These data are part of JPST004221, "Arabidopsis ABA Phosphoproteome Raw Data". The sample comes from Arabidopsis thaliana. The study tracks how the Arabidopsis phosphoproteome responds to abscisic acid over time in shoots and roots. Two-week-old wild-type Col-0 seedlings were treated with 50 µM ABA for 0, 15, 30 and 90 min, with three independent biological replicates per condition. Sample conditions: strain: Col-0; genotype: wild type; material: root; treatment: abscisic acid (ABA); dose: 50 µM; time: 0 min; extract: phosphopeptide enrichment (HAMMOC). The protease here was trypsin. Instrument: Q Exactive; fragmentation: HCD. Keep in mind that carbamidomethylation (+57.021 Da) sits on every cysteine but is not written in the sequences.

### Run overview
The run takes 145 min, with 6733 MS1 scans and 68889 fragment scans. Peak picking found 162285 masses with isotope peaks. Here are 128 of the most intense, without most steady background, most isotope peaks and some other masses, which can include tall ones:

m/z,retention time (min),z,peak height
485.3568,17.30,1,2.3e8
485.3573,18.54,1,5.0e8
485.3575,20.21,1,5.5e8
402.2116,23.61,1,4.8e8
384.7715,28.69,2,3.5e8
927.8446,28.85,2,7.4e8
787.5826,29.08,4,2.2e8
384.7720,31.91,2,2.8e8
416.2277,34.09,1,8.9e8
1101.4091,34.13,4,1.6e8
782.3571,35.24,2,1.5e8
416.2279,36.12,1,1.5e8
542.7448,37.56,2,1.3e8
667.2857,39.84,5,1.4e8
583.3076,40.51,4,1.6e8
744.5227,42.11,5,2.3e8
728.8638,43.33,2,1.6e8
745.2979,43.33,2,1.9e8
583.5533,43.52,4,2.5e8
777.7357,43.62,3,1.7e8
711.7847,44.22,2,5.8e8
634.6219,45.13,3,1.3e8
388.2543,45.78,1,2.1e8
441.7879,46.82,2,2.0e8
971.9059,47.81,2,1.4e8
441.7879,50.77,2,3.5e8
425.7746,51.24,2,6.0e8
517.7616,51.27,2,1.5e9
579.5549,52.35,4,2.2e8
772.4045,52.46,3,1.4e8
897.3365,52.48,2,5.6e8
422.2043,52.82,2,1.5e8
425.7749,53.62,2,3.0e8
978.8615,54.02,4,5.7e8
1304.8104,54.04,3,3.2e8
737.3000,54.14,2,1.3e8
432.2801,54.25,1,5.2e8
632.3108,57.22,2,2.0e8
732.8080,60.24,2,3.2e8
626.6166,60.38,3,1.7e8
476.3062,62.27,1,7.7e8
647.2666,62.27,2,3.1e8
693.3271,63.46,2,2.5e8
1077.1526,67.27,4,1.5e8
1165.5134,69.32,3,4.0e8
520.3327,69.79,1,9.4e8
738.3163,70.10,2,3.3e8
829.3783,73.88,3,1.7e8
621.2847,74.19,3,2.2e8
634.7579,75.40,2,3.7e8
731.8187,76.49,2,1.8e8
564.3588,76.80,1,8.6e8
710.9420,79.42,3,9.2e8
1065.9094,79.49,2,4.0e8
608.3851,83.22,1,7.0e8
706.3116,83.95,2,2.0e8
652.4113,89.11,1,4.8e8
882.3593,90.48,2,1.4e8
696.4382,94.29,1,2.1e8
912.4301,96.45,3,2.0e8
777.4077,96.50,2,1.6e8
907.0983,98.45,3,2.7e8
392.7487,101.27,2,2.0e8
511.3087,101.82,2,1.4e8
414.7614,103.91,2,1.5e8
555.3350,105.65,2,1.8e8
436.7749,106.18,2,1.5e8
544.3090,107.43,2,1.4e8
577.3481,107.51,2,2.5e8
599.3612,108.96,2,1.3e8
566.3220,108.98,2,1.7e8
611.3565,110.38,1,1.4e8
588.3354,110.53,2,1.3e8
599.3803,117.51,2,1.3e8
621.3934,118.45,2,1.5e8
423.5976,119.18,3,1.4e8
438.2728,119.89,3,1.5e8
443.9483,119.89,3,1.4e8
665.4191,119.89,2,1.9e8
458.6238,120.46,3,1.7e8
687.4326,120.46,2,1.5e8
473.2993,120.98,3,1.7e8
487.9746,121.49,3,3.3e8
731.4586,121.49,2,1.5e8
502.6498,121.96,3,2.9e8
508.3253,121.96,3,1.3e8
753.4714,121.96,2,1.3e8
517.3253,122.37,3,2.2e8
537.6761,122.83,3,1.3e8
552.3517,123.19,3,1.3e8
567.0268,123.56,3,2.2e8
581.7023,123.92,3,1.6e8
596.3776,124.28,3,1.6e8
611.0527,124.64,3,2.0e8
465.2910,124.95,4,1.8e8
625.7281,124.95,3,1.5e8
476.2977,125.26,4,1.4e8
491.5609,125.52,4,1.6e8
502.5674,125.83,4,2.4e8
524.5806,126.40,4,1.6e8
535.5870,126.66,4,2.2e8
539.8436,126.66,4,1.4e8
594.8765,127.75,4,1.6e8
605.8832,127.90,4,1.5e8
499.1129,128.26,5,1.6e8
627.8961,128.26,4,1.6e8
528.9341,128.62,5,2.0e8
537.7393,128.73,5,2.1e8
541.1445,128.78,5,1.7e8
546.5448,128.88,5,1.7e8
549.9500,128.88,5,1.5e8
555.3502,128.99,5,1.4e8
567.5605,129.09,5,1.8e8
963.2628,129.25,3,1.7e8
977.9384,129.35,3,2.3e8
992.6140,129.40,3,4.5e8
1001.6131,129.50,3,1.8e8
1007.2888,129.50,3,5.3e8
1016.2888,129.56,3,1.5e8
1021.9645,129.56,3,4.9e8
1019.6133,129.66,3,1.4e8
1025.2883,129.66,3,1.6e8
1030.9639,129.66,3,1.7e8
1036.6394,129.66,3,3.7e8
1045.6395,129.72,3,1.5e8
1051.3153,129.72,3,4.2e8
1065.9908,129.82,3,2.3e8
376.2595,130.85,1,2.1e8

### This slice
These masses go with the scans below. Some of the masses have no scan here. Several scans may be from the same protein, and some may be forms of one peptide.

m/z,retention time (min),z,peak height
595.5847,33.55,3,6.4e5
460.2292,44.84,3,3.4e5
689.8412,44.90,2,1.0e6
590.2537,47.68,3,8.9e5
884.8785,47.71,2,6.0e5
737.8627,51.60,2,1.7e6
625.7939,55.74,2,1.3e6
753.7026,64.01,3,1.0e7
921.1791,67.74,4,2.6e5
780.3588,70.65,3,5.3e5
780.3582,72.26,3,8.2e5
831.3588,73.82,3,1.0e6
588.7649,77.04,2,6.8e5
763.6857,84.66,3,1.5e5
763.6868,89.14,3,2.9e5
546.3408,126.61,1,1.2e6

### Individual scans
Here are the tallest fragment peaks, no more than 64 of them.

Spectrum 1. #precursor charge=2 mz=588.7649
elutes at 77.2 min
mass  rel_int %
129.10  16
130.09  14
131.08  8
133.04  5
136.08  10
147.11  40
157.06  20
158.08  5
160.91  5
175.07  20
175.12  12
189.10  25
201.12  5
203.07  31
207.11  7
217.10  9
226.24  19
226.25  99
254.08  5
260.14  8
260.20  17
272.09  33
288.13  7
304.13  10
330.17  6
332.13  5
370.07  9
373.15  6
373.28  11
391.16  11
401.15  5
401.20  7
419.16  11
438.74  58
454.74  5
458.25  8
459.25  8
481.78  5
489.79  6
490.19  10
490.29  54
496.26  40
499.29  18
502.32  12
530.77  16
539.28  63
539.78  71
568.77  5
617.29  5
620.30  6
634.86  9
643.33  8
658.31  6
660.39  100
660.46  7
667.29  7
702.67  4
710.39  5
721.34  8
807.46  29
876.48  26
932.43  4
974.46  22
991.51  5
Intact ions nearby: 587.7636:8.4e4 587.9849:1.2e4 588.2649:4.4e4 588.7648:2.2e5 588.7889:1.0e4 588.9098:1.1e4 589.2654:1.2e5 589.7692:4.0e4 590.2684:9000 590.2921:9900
Match: SDS(+79.97)FASEIIK
Chance of being right: 0.99
Protein: L-type lectin-domain containing receptor kinase VIII.1 (LECRK81, Q9LFH9)
Fragment matches: y1 (147.11) | y2 (260.20) | y3 (373.28) | y4 (502.32) | y6 (660.39) | y7 (807.46) | y8 (974.46) | b2 (203.07) | b3 (370.07) | y1-H2O (129.10) | y1-NH3 (130.09) | y8-H3PO4 (876.48) | y8-H3PO4++ (438.74) | y9-H3PO4 (991.51) | y9-H3PO4++ (496.26) | b3-H3PO4 (272.09) | b4-H3PO4 (419.16) | b5-H3PO4 (490.19) | a2 (175.07) | precursor-H3PO4++ (539.78) | internal-SEI (330.17) | internal-ASEI (401.20)

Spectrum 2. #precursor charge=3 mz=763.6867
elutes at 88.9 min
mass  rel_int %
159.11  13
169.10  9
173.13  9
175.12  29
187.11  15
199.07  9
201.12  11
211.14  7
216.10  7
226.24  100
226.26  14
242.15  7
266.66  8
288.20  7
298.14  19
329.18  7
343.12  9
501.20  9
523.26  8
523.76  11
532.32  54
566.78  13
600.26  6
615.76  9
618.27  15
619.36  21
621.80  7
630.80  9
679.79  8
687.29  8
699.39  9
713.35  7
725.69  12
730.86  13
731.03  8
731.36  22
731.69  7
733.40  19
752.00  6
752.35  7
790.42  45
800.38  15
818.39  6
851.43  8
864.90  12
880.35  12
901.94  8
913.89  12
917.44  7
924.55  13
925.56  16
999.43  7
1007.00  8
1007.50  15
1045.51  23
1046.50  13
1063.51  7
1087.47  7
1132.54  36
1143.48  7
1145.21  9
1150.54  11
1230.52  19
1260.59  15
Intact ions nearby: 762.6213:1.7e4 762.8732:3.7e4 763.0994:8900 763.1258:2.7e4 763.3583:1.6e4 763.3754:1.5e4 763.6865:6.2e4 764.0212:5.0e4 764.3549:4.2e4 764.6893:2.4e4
Match: VSESSGALSLQSGS(+79.97)EGNSPFIR
Chance of being right: 0.98
Protein: WRKY transcription factor 1 (WRKY1, Q9SI37)
Fragment matches: y1 (175.12) | y2 (288.20) | y4 (532.32) | y4++ (266.66) | y5 (619.36) | y6 (733.40) | y7 (790.42) | y10 (1143.48) | y11 (1230.52) | y11++ (615.76) | y12++ (679.79) | b2 (187.11) | b7 (618.27) | b8 (731.36) | b9 (818.39) | y10-H3PO4 (1045.51) | y10-H3PO4++ (523.26) | y11-H3PO4 (1132.54) | y11-H3PO4++ (566.78) | y12-H3PO4 (1260.59) | y12-H3PO4++ (630.80) | y14-H3PO4++ (730.86) | y17-H3PO4++ (851.43) | y21-H3PO4++ (1046.50) | b2-H2O (169.10) | b3-H2O (298.14) | b7-H2O (600.26) | b8-H2O (713.35) | b9-H2O (800.38) | a2 (159.11) | precursor-H3PO4+++ (731.03) | internal-LS-CO (173.13) | internal-LS (201.12) | internal-QS (216.10) | internal-LQ (242.15) | internal-SLQ (329.18)

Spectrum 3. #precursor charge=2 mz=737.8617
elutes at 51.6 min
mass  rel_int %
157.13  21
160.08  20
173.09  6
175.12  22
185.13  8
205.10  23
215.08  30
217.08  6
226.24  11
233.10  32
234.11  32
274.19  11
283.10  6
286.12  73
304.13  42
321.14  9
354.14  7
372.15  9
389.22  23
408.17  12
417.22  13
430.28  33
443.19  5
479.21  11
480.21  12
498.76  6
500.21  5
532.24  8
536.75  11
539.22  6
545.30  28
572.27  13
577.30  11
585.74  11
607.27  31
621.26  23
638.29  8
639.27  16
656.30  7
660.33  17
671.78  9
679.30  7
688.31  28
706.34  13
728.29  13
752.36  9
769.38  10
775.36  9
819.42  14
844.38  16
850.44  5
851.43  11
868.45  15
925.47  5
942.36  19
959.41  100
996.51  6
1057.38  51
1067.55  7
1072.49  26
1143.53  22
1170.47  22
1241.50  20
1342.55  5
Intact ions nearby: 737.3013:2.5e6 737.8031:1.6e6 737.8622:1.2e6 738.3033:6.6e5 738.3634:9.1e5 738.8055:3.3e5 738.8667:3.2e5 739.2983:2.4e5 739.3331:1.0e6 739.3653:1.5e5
Match: EGNAQGVLVGAASSSQ
Chance of being right: 0.99
Protein: Prefoldin subunit 2 (PFD2, Q9LJ98)
Fragment matches: y2 (234.11) | y3 (321.14) | y4 (408.17) | y5 (479.21) | y7 (607.27) | y8 (706.34) | y9 (819.42) | b4 (372.15) | b5 (500.21) | b7 (656.30) | b8 (769.38) | b9 (868.45) | b10 (925.47) | b11 (996.51) | b12 (1067.55) | y2-NH3 (217.08) | b3-H2O (283.10) | b4-H2O (354.14) | b6-H2O (539.22) | b7-H2O (638.29) | b7-NH3 (639.27) | b8-NH3 (752.36) | b9-H2O (850.44) | b9-NH3 (851.43)

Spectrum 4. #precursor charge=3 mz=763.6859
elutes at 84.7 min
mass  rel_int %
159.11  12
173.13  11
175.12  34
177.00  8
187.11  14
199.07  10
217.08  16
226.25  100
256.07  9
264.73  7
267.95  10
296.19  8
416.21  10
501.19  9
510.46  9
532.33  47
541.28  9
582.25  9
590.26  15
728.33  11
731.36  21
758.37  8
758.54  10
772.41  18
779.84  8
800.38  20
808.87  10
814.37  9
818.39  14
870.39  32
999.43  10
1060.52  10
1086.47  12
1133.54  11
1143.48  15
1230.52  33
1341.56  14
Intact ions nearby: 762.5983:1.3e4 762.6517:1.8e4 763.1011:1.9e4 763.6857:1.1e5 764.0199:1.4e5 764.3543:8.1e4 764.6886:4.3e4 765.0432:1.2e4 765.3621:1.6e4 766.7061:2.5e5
The same precursor as scan 2, but 4 min earlier. A modification may sit on another residue here, which would move the fragments between the two sites. Shared peaks include scan 2's b2, b8, b9, y1, y4, y10 and y11.
Match: VSESSGALSLQSGSEGNS(+79.97)PFIR
Chance of being right: 0.90
Protein: WRKY transcription factor 1 (WRKY1, Q9SI37)
Fragment matches: y1 (175.12) | y4 (532.33) | y7 (870.39) | y8 (999.43) | y9 (1086.47) | y10 (1143.48) | y11 (1230.52) | y14++ (779.84) | b2 (187.11) | b8 (731.36) | b9 (818.39) | y7-H3PO4 (772.41) | y12-NH3 (1341.56) | b9-H2O (800.38) | a2 (159.11) | internal-SE-H2O (199.07) | internal-SE (217.08) | internal-SLQS (416.21)

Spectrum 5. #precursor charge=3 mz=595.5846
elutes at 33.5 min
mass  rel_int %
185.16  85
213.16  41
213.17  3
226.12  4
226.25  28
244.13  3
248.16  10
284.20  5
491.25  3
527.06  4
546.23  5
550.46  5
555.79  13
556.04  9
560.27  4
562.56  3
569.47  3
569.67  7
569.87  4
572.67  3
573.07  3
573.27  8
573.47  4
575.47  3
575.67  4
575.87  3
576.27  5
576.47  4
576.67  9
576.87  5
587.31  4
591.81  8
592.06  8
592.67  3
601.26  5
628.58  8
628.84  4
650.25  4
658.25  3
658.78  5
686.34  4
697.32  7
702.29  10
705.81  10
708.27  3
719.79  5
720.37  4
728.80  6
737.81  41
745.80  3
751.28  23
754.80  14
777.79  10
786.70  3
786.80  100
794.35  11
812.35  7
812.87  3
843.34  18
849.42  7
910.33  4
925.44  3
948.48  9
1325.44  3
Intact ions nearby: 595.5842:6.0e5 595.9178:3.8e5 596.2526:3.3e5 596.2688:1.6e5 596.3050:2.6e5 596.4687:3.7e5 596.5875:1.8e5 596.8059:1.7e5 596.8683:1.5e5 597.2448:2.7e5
Match: VLASDM(+15.99)ELDHS(+79.97)NETK
Chance of being right: 0.98
Protein: WRKY transcription factor 1 (WRKY1, Q9SI37)
Fragment matches: y2 (248.16) | y4 (491.25) | y5 (658.25) | y7 (910.33) | y10++ (650.25) | y12++ (751.28) | y13++ (786.80) | y14++ (843.34) | y14+++ (562.56) | b2 (213.16) | b3 (284.20) | y5-H3PO4 (560.27) | y6-H3PO4 (697.32) | y7-H3PO4 (812.35) | y8-H3PO4 (925.44) | y10-H3PO4++ (601.26) | y11-H3PO4++ (658.78) | y12-H3PO4++ (702.29) | y13-H3PO4++ (737.81) | y13-CH4SO++ (754.80) | y13-H2O++ (777.79) | y14-H3PO4++ (794.35) | a2 (185.16)

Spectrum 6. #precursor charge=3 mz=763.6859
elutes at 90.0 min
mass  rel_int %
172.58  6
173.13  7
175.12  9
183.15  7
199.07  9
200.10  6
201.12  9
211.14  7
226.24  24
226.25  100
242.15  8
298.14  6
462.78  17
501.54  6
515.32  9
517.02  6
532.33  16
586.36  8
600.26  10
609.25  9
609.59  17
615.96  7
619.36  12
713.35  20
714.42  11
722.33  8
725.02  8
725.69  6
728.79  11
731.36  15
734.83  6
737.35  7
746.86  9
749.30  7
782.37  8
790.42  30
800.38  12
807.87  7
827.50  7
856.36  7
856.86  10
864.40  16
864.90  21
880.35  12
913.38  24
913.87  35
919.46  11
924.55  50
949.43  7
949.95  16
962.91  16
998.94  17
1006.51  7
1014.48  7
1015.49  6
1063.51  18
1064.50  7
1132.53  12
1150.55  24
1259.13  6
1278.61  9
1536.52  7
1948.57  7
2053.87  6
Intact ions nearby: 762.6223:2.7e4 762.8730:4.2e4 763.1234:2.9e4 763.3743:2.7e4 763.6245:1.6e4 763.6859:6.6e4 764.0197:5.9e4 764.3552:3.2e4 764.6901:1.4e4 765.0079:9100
Match: VS(+79.97)ESSGALSLQSGSEGNSPFIR
Chance of being right: 0.35
Alternatives: VSES(+79.97)SGALSLQSGSEGNSPFIR, 0.25; VSESS(+79.97)GALSLQSGSEGNSPFIR, 0.25; VSESSGALS(+79.97)LQSGSEGNSPFIR, 0.10
Protein: WRKY transcription factor 1 (WRKY1, Q9SI37)
Fragment matches for the leading candidate: y1 (175.12) | y4 (532.33) | y5 (619.36) | y7 (790.42) | y8 (919.46) | y9 (1006.51) | y10 (1063.51) | y11 (1150.55) | y12 (1278.61) | y11-H2O (1132.53) | y14-NH3++ (731.36) | b3-H3PO4 (298.14) | b7-H3PO4 (600.26) | b8-H3PO4 (713.35) | b9-H3PO4 (800.38) | b9-H2O (880.35) | internal-GAL (242.15)

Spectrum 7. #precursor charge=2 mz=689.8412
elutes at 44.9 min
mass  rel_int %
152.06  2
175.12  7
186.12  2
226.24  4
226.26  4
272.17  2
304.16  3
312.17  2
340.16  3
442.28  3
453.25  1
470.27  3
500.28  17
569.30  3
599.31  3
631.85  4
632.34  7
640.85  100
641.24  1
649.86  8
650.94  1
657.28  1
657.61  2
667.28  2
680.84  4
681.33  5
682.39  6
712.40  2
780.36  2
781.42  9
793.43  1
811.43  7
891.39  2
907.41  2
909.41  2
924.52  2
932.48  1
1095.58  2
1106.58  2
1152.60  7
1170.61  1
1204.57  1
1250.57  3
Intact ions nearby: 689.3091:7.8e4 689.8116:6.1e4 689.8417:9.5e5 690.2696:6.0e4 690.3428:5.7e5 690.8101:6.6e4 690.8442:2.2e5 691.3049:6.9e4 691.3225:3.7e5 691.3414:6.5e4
Match: KGGNIELS(+79.97)PVER
Chance of being right: 0.99
Protein: WRKY transcription factor 1 (WRKY1, Q9SI37)
Fragment matches: y1 (175.12) | y2 (304.16) | y4 (500.28) | y5 (667.28) | y6 (780.36) | y7 (909.41) | y11 (1250.57) | b2 (186.12) | b5 (470.27) | b6 (599.31) | b7 (712.40) | b11 (1204.57) | y5-H3PO4 (569.30) | y6-H3PO4 (682.39) | y7-H3PO4 (811.43) | y7-H2O (891.39) | y8-H3PO4 (924.52) | y10-H3PO4 (1095.58) | y11-H3PO4 (1152.60) | b4-NH3 (340.16) | b5-NH3 (453.25) | b8-H3PO4 (781.42) | b11-H3PO4 (1106.58) | a5 (442.28) | precursor-H3PO4++ (640.85) | precursor-H2O++ (680.84) | precursor-NH3++ (681.33)

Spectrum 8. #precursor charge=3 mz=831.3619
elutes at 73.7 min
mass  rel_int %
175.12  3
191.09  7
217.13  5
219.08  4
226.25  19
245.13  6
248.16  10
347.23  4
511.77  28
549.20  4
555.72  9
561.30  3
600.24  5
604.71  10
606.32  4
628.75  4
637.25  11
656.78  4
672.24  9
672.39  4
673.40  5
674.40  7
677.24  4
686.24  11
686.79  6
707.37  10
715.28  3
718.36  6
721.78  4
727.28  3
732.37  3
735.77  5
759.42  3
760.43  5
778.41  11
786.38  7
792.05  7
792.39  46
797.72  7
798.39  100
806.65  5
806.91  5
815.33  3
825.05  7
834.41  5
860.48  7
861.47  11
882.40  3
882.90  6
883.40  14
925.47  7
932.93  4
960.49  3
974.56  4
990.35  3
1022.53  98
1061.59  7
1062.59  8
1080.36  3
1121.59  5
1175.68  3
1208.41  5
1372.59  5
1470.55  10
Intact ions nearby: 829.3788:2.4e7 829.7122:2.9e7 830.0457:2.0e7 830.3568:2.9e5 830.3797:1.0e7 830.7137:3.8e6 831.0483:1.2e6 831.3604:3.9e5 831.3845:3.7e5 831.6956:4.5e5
Match: no confident match

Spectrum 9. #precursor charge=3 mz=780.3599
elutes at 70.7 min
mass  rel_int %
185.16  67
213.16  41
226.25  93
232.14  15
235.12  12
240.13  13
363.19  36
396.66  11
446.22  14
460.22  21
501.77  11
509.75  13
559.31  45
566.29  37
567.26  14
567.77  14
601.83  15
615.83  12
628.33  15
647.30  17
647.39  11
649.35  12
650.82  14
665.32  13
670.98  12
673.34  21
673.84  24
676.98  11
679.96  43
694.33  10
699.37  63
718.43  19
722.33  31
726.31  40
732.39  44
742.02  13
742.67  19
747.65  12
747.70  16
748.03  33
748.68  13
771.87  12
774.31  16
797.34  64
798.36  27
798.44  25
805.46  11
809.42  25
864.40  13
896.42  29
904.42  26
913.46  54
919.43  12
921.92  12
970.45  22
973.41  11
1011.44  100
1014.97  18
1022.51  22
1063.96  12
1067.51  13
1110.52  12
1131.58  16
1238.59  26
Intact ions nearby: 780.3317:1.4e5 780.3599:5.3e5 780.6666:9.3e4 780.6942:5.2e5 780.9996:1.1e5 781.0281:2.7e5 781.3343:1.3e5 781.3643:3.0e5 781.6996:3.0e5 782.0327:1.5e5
Match: LVPHTVASQS(+79.97)EVDVAS(+79.97)PVSEK
Chance of being right: 0.90
Alternatives: LVPHTVAS(+79.97)QSEVDVAS(+79.97)PVSEK, 0.05
Protein: WRKY transcription factor 1 (WRKY1, Q9SI37)
Fragment matches for the leading candidate: y3 (363.19) | y5 (559.31) | y6 (726.31) | y7 (797.34) | y8 (896.42) | y9 (1011.44) | y10 (1110.52) | y19++ (1063.96) | b2 (213.16) | b6 (647.39) | b7 (718.43) | b8 (805.46) | b13++ (722.33) | b14++ (771.87) | y6-H3PO4 (628.33) | y7-H3PO4 (699.37) | y8-H3PO4 (798.44) | y9-H3PO4 (913.46) | y19-H3PO4++ (1014.97) | b10-H3PO4++ (501.77) | b11-H3PO4 (1131.58) | b11-H3PO4++ (566.29) | b12-H3PO4++ (615.83) | b13-H3PO4++ (673.34) | a2 (185.16) | precursor-H3PO4+++ (747.70) | internal-PH (235.12) | b13-H3PO4++ iso1 (673.84) | precursor-H3PO4+++ iso1 (748.03)

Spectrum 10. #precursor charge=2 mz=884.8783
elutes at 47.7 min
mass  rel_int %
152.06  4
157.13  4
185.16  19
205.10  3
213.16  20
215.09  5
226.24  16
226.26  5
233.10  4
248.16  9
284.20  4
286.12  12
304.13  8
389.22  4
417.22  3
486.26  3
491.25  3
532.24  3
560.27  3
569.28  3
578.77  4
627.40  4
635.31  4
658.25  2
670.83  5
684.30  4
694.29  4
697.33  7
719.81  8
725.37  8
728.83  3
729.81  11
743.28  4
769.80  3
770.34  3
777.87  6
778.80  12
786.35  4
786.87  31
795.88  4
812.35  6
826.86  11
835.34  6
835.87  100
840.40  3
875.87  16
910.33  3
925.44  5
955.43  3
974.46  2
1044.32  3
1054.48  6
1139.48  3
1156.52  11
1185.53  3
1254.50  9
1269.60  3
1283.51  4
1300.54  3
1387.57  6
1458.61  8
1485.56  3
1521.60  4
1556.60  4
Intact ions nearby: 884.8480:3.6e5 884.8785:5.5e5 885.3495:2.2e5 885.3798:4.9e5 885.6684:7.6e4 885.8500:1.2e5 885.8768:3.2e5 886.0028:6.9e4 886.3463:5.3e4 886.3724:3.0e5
Relative to scan 5, this peptide measures about 15.99 Da lighter. The peaks in common include that scan's b2, b3, y2, y4, y5 and y7. Moved by the same mass, divided by the ion's charge: that scan's y12++ to 743.28, y13++ to 778.80, y14++ to 835.34.
Match: VLASDMELDHS(+79.97)NETK
Chance of being right: 0.99
Protein: WRKY transcription factor 1 (WRKY1, Q9SI37)
Fragment matches: y2 (248.16) | y4 (491.25) | y5 (658.25) | y7 (910.33) | y10 (1283.51) | y12 (1485.56) | y12++ (743.28) | y13 (1556.60) | y13++ (778.80) | y14++ (835.34) | b2 (213.16) | b3 (284.20) | b5 (486.26) | b9 (974.46) | b13 (1521.60) | y5-H3PO4 (560.27) | y6-H3PO4 (697.33) | y7-H3PO4 (812.35) | y8-H3PO4 (925.44) | y9-H3PO4 (1054.48) | y10-H3PO4 (1185.53) | y11-H3PO4 (1300.54) | y12-H3PO4 (1387.57) | y12-H3PO4++ (694.29) | y13-H3PO4 (1458.61) | y13-H3PO4++ (729.81) | y13-H2O++ (769.80) | y14-H3PO4++ (786.35) | a2 (185.16) | precursor-H2O++ (875.87)

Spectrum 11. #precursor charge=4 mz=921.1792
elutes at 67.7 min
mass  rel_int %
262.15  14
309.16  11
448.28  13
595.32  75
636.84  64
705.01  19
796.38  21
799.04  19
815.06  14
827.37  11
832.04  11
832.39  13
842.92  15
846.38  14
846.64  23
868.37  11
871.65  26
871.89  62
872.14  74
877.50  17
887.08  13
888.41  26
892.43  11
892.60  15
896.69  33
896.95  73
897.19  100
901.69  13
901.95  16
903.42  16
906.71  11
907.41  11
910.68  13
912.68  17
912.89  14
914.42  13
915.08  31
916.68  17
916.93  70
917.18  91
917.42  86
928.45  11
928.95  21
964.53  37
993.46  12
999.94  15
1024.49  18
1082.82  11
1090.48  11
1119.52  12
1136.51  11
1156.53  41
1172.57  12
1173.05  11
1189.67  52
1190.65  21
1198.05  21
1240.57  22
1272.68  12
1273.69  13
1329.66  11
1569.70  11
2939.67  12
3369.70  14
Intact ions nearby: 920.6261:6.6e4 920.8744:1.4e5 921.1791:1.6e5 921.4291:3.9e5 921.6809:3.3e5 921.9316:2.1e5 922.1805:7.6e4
Match: VVTHNNMLDSEVDDKEGDANKT(+79.97)PQSSTLQSITK
Chance of being right: 0.90
Protein: WRKY transcription factor 1 (WRKY1, Q9SI37)
Fragment matches: y4 (448.28) | y8 (877.50) | y9 (964.53) | y11++ (595.32) | y17++ (928.45) | y19+++ (705.01) | y30++++ (846.38) | y31++++ (871.65) | b7 (796.38) | b9 (1024.49) | b11 (1240.57) | b14 (1569.70) | b18++ (999.94) | b21++ (1156.53) | b24+++ (906.71) | y12-H3PO4 (1272.68) | y12-H3PO4++ (636.84) | y22-H3PO4++ (1172.57) | b8-NH3 (892.43) | b22-H3PO4++ (1198.05) | precursor-H3PO4++++ (896.69) | precursor-H2O++++ (916.68) | precursor-NH3++++ (916.93) | y30++++ iso1 (846.64) | y31++++ iso1 (871.89) | y31++++ iso2 (872.14) | precursor-NH3++++ iso1 (917.18) | precursor-NH3++++ iso2 (917.42) | y17++ iso1 (928.95) | y12-H3PO4 iso1 (1273.69)

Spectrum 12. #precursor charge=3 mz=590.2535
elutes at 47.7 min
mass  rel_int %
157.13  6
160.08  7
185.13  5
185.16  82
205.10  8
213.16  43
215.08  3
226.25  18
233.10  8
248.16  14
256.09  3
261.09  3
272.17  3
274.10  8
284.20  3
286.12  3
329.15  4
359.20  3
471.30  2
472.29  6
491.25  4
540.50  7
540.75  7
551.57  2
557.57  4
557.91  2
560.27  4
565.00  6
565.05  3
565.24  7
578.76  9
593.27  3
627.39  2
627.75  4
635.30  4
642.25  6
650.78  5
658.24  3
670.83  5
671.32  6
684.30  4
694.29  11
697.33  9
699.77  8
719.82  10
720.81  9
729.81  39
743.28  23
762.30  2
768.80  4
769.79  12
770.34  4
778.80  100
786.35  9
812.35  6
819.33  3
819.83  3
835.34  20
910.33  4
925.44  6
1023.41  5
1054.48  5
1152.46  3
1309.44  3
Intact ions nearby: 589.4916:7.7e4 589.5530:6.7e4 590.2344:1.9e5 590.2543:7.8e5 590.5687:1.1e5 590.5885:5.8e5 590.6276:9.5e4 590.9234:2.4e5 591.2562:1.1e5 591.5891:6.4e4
Same neutral mass as scan 10, at another charge and at about the same time. The peaks in common include scan 10's b3, y2, y4, y5, y7, y12++, y13++ and y14++.
Match: VLASDMELDHS(+79.97)NETK
Chance of being right: 0.98
Protein: WRKY transcription factor 1 (WRKY1, Q9SI37)
Fragment matches: y2 (248.16) | y4 (491.25) | y5 (658.24) | y7 (910.33) | y8 (1023.41) | y9 (1152.46) | y10++ (642.25) | y11++ (699.77) | y12++ (743.28) | y13++ (778.80) | y14++ (835.34) | b2 (213.16) | b3 (284.20) | y5-H3PO4 (560.27) | y6-H3PO4 (697.33) | y7-H3PO4 (812.35) | y8-H3PO4 (925.44) | y9-H3PO4 (1054.48) | y10-H3PO4++ (593.27) | y11-H3PO4++ (650.78) | y12-H3PO4++ (694.29) | y13-H3PO4++ (729.81) | y13-H2O++ (769.79) | y14-H3PO4++ (786.35) | a2 (185.16) | internal-LA-CO (157.13) | internal-LA (185.13) | internal-ME-CO (233.10) | internal-ASD-H2O (256.09) | internal-ME (261.09) | internal-ASD (274.10)

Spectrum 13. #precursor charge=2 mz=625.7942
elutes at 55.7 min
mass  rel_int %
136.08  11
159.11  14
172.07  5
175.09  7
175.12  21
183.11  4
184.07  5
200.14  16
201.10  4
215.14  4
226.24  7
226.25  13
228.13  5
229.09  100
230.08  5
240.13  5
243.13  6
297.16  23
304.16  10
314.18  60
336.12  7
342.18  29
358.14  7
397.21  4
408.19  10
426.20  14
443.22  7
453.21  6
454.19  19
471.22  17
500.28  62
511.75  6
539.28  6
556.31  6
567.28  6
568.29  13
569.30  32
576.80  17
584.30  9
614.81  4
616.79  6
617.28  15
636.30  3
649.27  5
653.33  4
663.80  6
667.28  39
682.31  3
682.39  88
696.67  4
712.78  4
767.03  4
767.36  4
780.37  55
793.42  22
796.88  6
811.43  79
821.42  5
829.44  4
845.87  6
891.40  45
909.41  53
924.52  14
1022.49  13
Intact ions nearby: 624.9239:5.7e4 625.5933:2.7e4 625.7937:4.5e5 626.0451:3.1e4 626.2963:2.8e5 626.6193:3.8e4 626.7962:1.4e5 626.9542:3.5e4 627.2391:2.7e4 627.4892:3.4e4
Relative to scan 7, this peptide measures about 128.09 Da lighter. Recurring here: scan 7's y1, y2, y4, y5, y6 and y7. Shifted by that mass: scan 7's b5 to 342.18 (b4 here), b6 to 471.22 (b5 here), b7 to 584.30 (b6 here).
Match: GGNIELS(+79.97)PVER
Chance of being right: 0.99
Protein: WRKY transcription factor 1 (WRKY1, Q9SI37)
Fragment matches: y1 (175.12) | y2 (304.16) | y4 (500.28) | y5 (667.28) | y6 (780.37) | y7 (909.41) | y8 (1022.49) | y8++ (511.75) | b3 (229.09) | b4 (342.18) | b5 (471.22) | b6 (584.30) | y5-H3PO4 (569.30) | y5-H2O (649.27) | y6-H3PO4 (682.39) | y7-H3PO4 (811.43) | y7-H2O (891.40) | y8-H3PO4 (924.52) | b5-H2O (453.21) | b5-NH3 (454.19) | b6-NH3 (567.28) | b7-H3PO4 (653.33) | a3 (201.10) | a4 (314.18) | a5 (443.22) | a6 (556.31) | precursor-H3PO4++ (576.80) | precursor-H2O++ (616.79) | precursor-NH3++ (617.28) | internal-GN (172.07) | internal-NI-CO (200.14) | internal-IE-CO (215.14) | internal-NI (228.13) | internal-IE (243.13)

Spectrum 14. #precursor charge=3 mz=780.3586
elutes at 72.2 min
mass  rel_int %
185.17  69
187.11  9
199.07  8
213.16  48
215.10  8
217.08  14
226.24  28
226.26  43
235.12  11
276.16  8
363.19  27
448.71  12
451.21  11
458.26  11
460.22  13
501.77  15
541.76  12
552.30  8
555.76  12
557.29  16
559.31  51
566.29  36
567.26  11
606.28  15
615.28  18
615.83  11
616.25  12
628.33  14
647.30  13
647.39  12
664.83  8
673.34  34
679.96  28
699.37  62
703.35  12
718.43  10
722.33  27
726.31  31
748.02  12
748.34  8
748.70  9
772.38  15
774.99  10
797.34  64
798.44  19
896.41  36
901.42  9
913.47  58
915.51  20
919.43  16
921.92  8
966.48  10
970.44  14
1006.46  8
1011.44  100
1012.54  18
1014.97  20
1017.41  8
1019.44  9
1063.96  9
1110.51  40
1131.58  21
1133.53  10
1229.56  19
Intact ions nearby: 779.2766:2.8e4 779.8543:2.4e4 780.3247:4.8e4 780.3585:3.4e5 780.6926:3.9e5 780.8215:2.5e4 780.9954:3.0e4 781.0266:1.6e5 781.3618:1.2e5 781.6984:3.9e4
Same precursor as scan 9, but 2 min later. A modification may sit on another residue here, which would move the fragments between the two sites. Recurring here: scan 9's y3, y5, y6, y7, y8, y9, y10 and y19++.
Match: LVPHTVAS(+79.97)QSEVDVAS(+79.97)PVSEK
Chance of being right: 0.98
Protein: WRKY transcription factor 1 (WRKY1, Q9SI37)
Fragment matches: y2 (276.16) | y3 (363.19) | y5 (559.31) | y6 (726.31) | y7 (797.34) | y8 (896.41) | y8++ (448.71) | y9 (1011.44) | y10 (1110.51) | y10++ (555.76) | y19++ (1063.96) | b2 (213.16) | b6 (647.39) | b7 (718.43) | b11 (1229.56) | b11++ (615.28) | b13++ (722.33) | y6-H3PO4 (628.33) | y7-H3PO4 (699.37) | y8-H3PO4 (798.44) | y9-H3PO4 (913.47) | y19-H3PO4++ (1014.97) | b9-H3PO4 (915.51) | b9-H3PO4++ (458.26) | b10-H3PO4++ (501.77) | b10-H2O++ (541.76) | b11-H3PO4 (1131.58) | b11-H3PO4++ (566.29) | b11-H2O++ (606.28) | b12-H3PO4++ (615.83) | b13-H3PO4++ (673.34) | a2 (185.17) | internal-VS (187.11) | internal-SE-H2O (199.07) | internal-VD (215.10) | internal-SE (217.08) | internal-PH (235.12)

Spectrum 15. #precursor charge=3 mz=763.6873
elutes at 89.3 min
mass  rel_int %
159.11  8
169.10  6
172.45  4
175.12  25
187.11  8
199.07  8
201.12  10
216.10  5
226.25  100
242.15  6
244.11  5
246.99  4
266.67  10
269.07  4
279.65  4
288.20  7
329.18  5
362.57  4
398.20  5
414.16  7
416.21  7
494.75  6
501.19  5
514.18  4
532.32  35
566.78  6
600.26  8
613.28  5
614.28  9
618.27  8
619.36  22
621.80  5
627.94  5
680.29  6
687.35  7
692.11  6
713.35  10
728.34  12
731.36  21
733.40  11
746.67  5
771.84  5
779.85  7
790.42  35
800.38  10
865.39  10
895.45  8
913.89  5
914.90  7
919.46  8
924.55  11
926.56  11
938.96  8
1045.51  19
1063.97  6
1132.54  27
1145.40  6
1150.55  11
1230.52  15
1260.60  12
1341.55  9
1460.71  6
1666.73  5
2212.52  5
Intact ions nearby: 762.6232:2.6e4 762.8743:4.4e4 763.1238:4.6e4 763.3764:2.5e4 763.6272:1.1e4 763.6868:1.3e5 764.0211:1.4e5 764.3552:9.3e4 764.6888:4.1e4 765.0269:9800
The same precursor as scan 2 and at about the same time. The peaks in common include scan 2's y1, y2, y4, y4++, y5, y6, y7 and y11.
Match: VSESSGALSLQSGS(+79.97)EGNSPFIR
Chance of being right: 0.98
Protein: WRKY transcription factor 1 (WRKY1, Q9SI37)
Fragment matches: y1 (175.12) | y2 (288.20) | y4 (532.32) | y4++ (266.67) | y5 (619.36) | y6 (733.40) | y7 (790.42) | y8 (919.46) | y11 (1230.52) | y14++ (779.85) | b2 (187.11) | b7 (618.27) | b8 (731.36) | y9-H3PO4++ (494.75) | y10-H3PO4 (1045.51) | y11-H3PO4 (1132.54) | y11-H3PO4++ (566.78) | y12-H3PO4 (1260.60) | y12-NH3 (1341.55) | y13-H3PO4++ (687.35) | y14-H3PO4 (1460.71) | b2-H2O (169.10) | b7-H2O (600.26) | b8-H2O (713.35) | b9-H2O (800.38) | a2 (159.11) | internal-LS (201.12) | internal-QS (216.10) | internal-LQ (242.15) | internal-SLQ (329.18) | internal-SLQS (416.21)

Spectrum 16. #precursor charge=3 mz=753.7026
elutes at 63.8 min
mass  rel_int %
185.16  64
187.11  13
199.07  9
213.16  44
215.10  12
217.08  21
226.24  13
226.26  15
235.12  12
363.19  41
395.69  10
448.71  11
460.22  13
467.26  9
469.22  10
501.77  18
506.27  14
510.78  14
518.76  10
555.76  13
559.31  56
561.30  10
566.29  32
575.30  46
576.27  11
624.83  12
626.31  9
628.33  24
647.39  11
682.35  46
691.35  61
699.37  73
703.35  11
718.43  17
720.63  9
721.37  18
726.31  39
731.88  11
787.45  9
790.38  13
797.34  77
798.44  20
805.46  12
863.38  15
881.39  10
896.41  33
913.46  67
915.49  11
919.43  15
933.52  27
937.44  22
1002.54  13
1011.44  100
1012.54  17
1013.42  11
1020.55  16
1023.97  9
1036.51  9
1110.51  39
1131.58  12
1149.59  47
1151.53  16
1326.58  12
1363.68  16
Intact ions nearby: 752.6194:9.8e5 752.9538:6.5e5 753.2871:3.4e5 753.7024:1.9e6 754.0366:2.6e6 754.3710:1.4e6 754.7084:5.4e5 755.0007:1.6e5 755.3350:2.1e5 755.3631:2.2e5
Compared with scan 14, this peptide measures about 79.97 Da lighter. Recurring here: scan 14's y5, y6, y7, y8, y8++, y9, y10 and y10++. Shifted by that mass, divided by the ion's charge: that scan's b11 to 1149.59, b11++ to 575.30, b13++ to 682.35, y19++ to 1023.97.
Match: LVPHTVASQSEVDVAS(+79.97)PVSEK
Chance of being right: 0.99
Protein: WRKY transcription factor 1 (WRKY1, Q9SI37)
Fragment matches: y3 (363.19) | y5 (559.31) | y6 (726.31) | y7 (797.34) | y8 (896.41) | y8++ (448.71) | y9 (1011.44) | y10 (1110.51) | y10++ (555.76) | y12 (1326.58) | y19++ (1023.97) | b2 (213.16) | b6 (647.39) | b7 (718.43) | b8 (805.46) | b9 (933.52) | b9++ (467.26) | b10 (1020.55) | b10++ (510.78) | b11 (1149.59) | b11++ (575.30) | b12++ (624.83) | b13 (1363.68) | b13++ (682.35) | b14++ (731.88) | y6-H3PO4 (628.33) | y7-H3PO4 (699.37) | y8-H3PO4 (798.44) | y9-H3PO4 (913.46) | b8-H2O (787.45) | b10-H2O (1002.54) | b10-H2O++ (501.77) | b11-H2O (1131.58) | b11-H2O++ (566.29) | a2 (185.16) | internal-VS (187.11) | internal-SE-H2O (199.07) | internal-VD (215.10) | internal-SE (217.08) | internal-PH (235.12) | internal-PHTVA (506.27)

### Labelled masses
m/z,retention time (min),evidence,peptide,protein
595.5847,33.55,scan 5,VLASDM(+15.99)ELDHS(+79.97)NETK,WRKY1
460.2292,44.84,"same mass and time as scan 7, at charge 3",KGGNIELS(+79.97)PVER,WRKY1
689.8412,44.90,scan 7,KGGNIELS(+79.97)PVER,WRKY1
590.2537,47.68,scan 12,VLASDMELDHS(+79.97)NETK,WRKY1
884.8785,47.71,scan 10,VLASDMELDHS(+79.97)NETK,WRKY1
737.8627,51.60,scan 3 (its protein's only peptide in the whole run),EGNAQGVLVGAASSSQ,PFD2 (rests on one peptide)
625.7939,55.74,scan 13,GGNIELS(+79.97)PVER,WRKY1
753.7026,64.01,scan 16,LVPHTVASQSEVDVAS(+79.97)PVSEK,WRKY1
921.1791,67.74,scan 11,VVTHNNMLDSEVDDKEGDANKT(+79.97)PQSSTLQSITK,WRKY1
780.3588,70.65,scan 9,LVPHTVASQS(+79.97)EVDVAS(+79.97)PVSEK (site uncertain),WRKY1
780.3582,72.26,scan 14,LVPHTVAS(+79.97)QSEVDVAS(+79.97)PVSEK,WRKY1
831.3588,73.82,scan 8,unlabelled,-
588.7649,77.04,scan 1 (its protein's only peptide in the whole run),SDS(+79.97)FASEIIK,LECRK81 (rests on one peptide)
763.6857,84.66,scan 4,VSESSGALSLQSGSEGNS(+79.97)PFIR,WRKY1
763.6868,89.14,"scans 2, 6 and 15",VSESSGALSLQSGS(+79.97)EGNSPFIR,WRKY1
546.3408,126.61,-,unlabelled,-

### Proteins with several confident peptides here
- Scans 2, 4, 5, 6, 7, 9, 10, 11, 12, 13, 14, 15 and 16: 6 peptides of WRKY transcription factor 1 (WRKY1, Q9SI37). These scans cover residues 7-21, 61-81, 85-106, 277-288 and 370-402 of its 487 residues.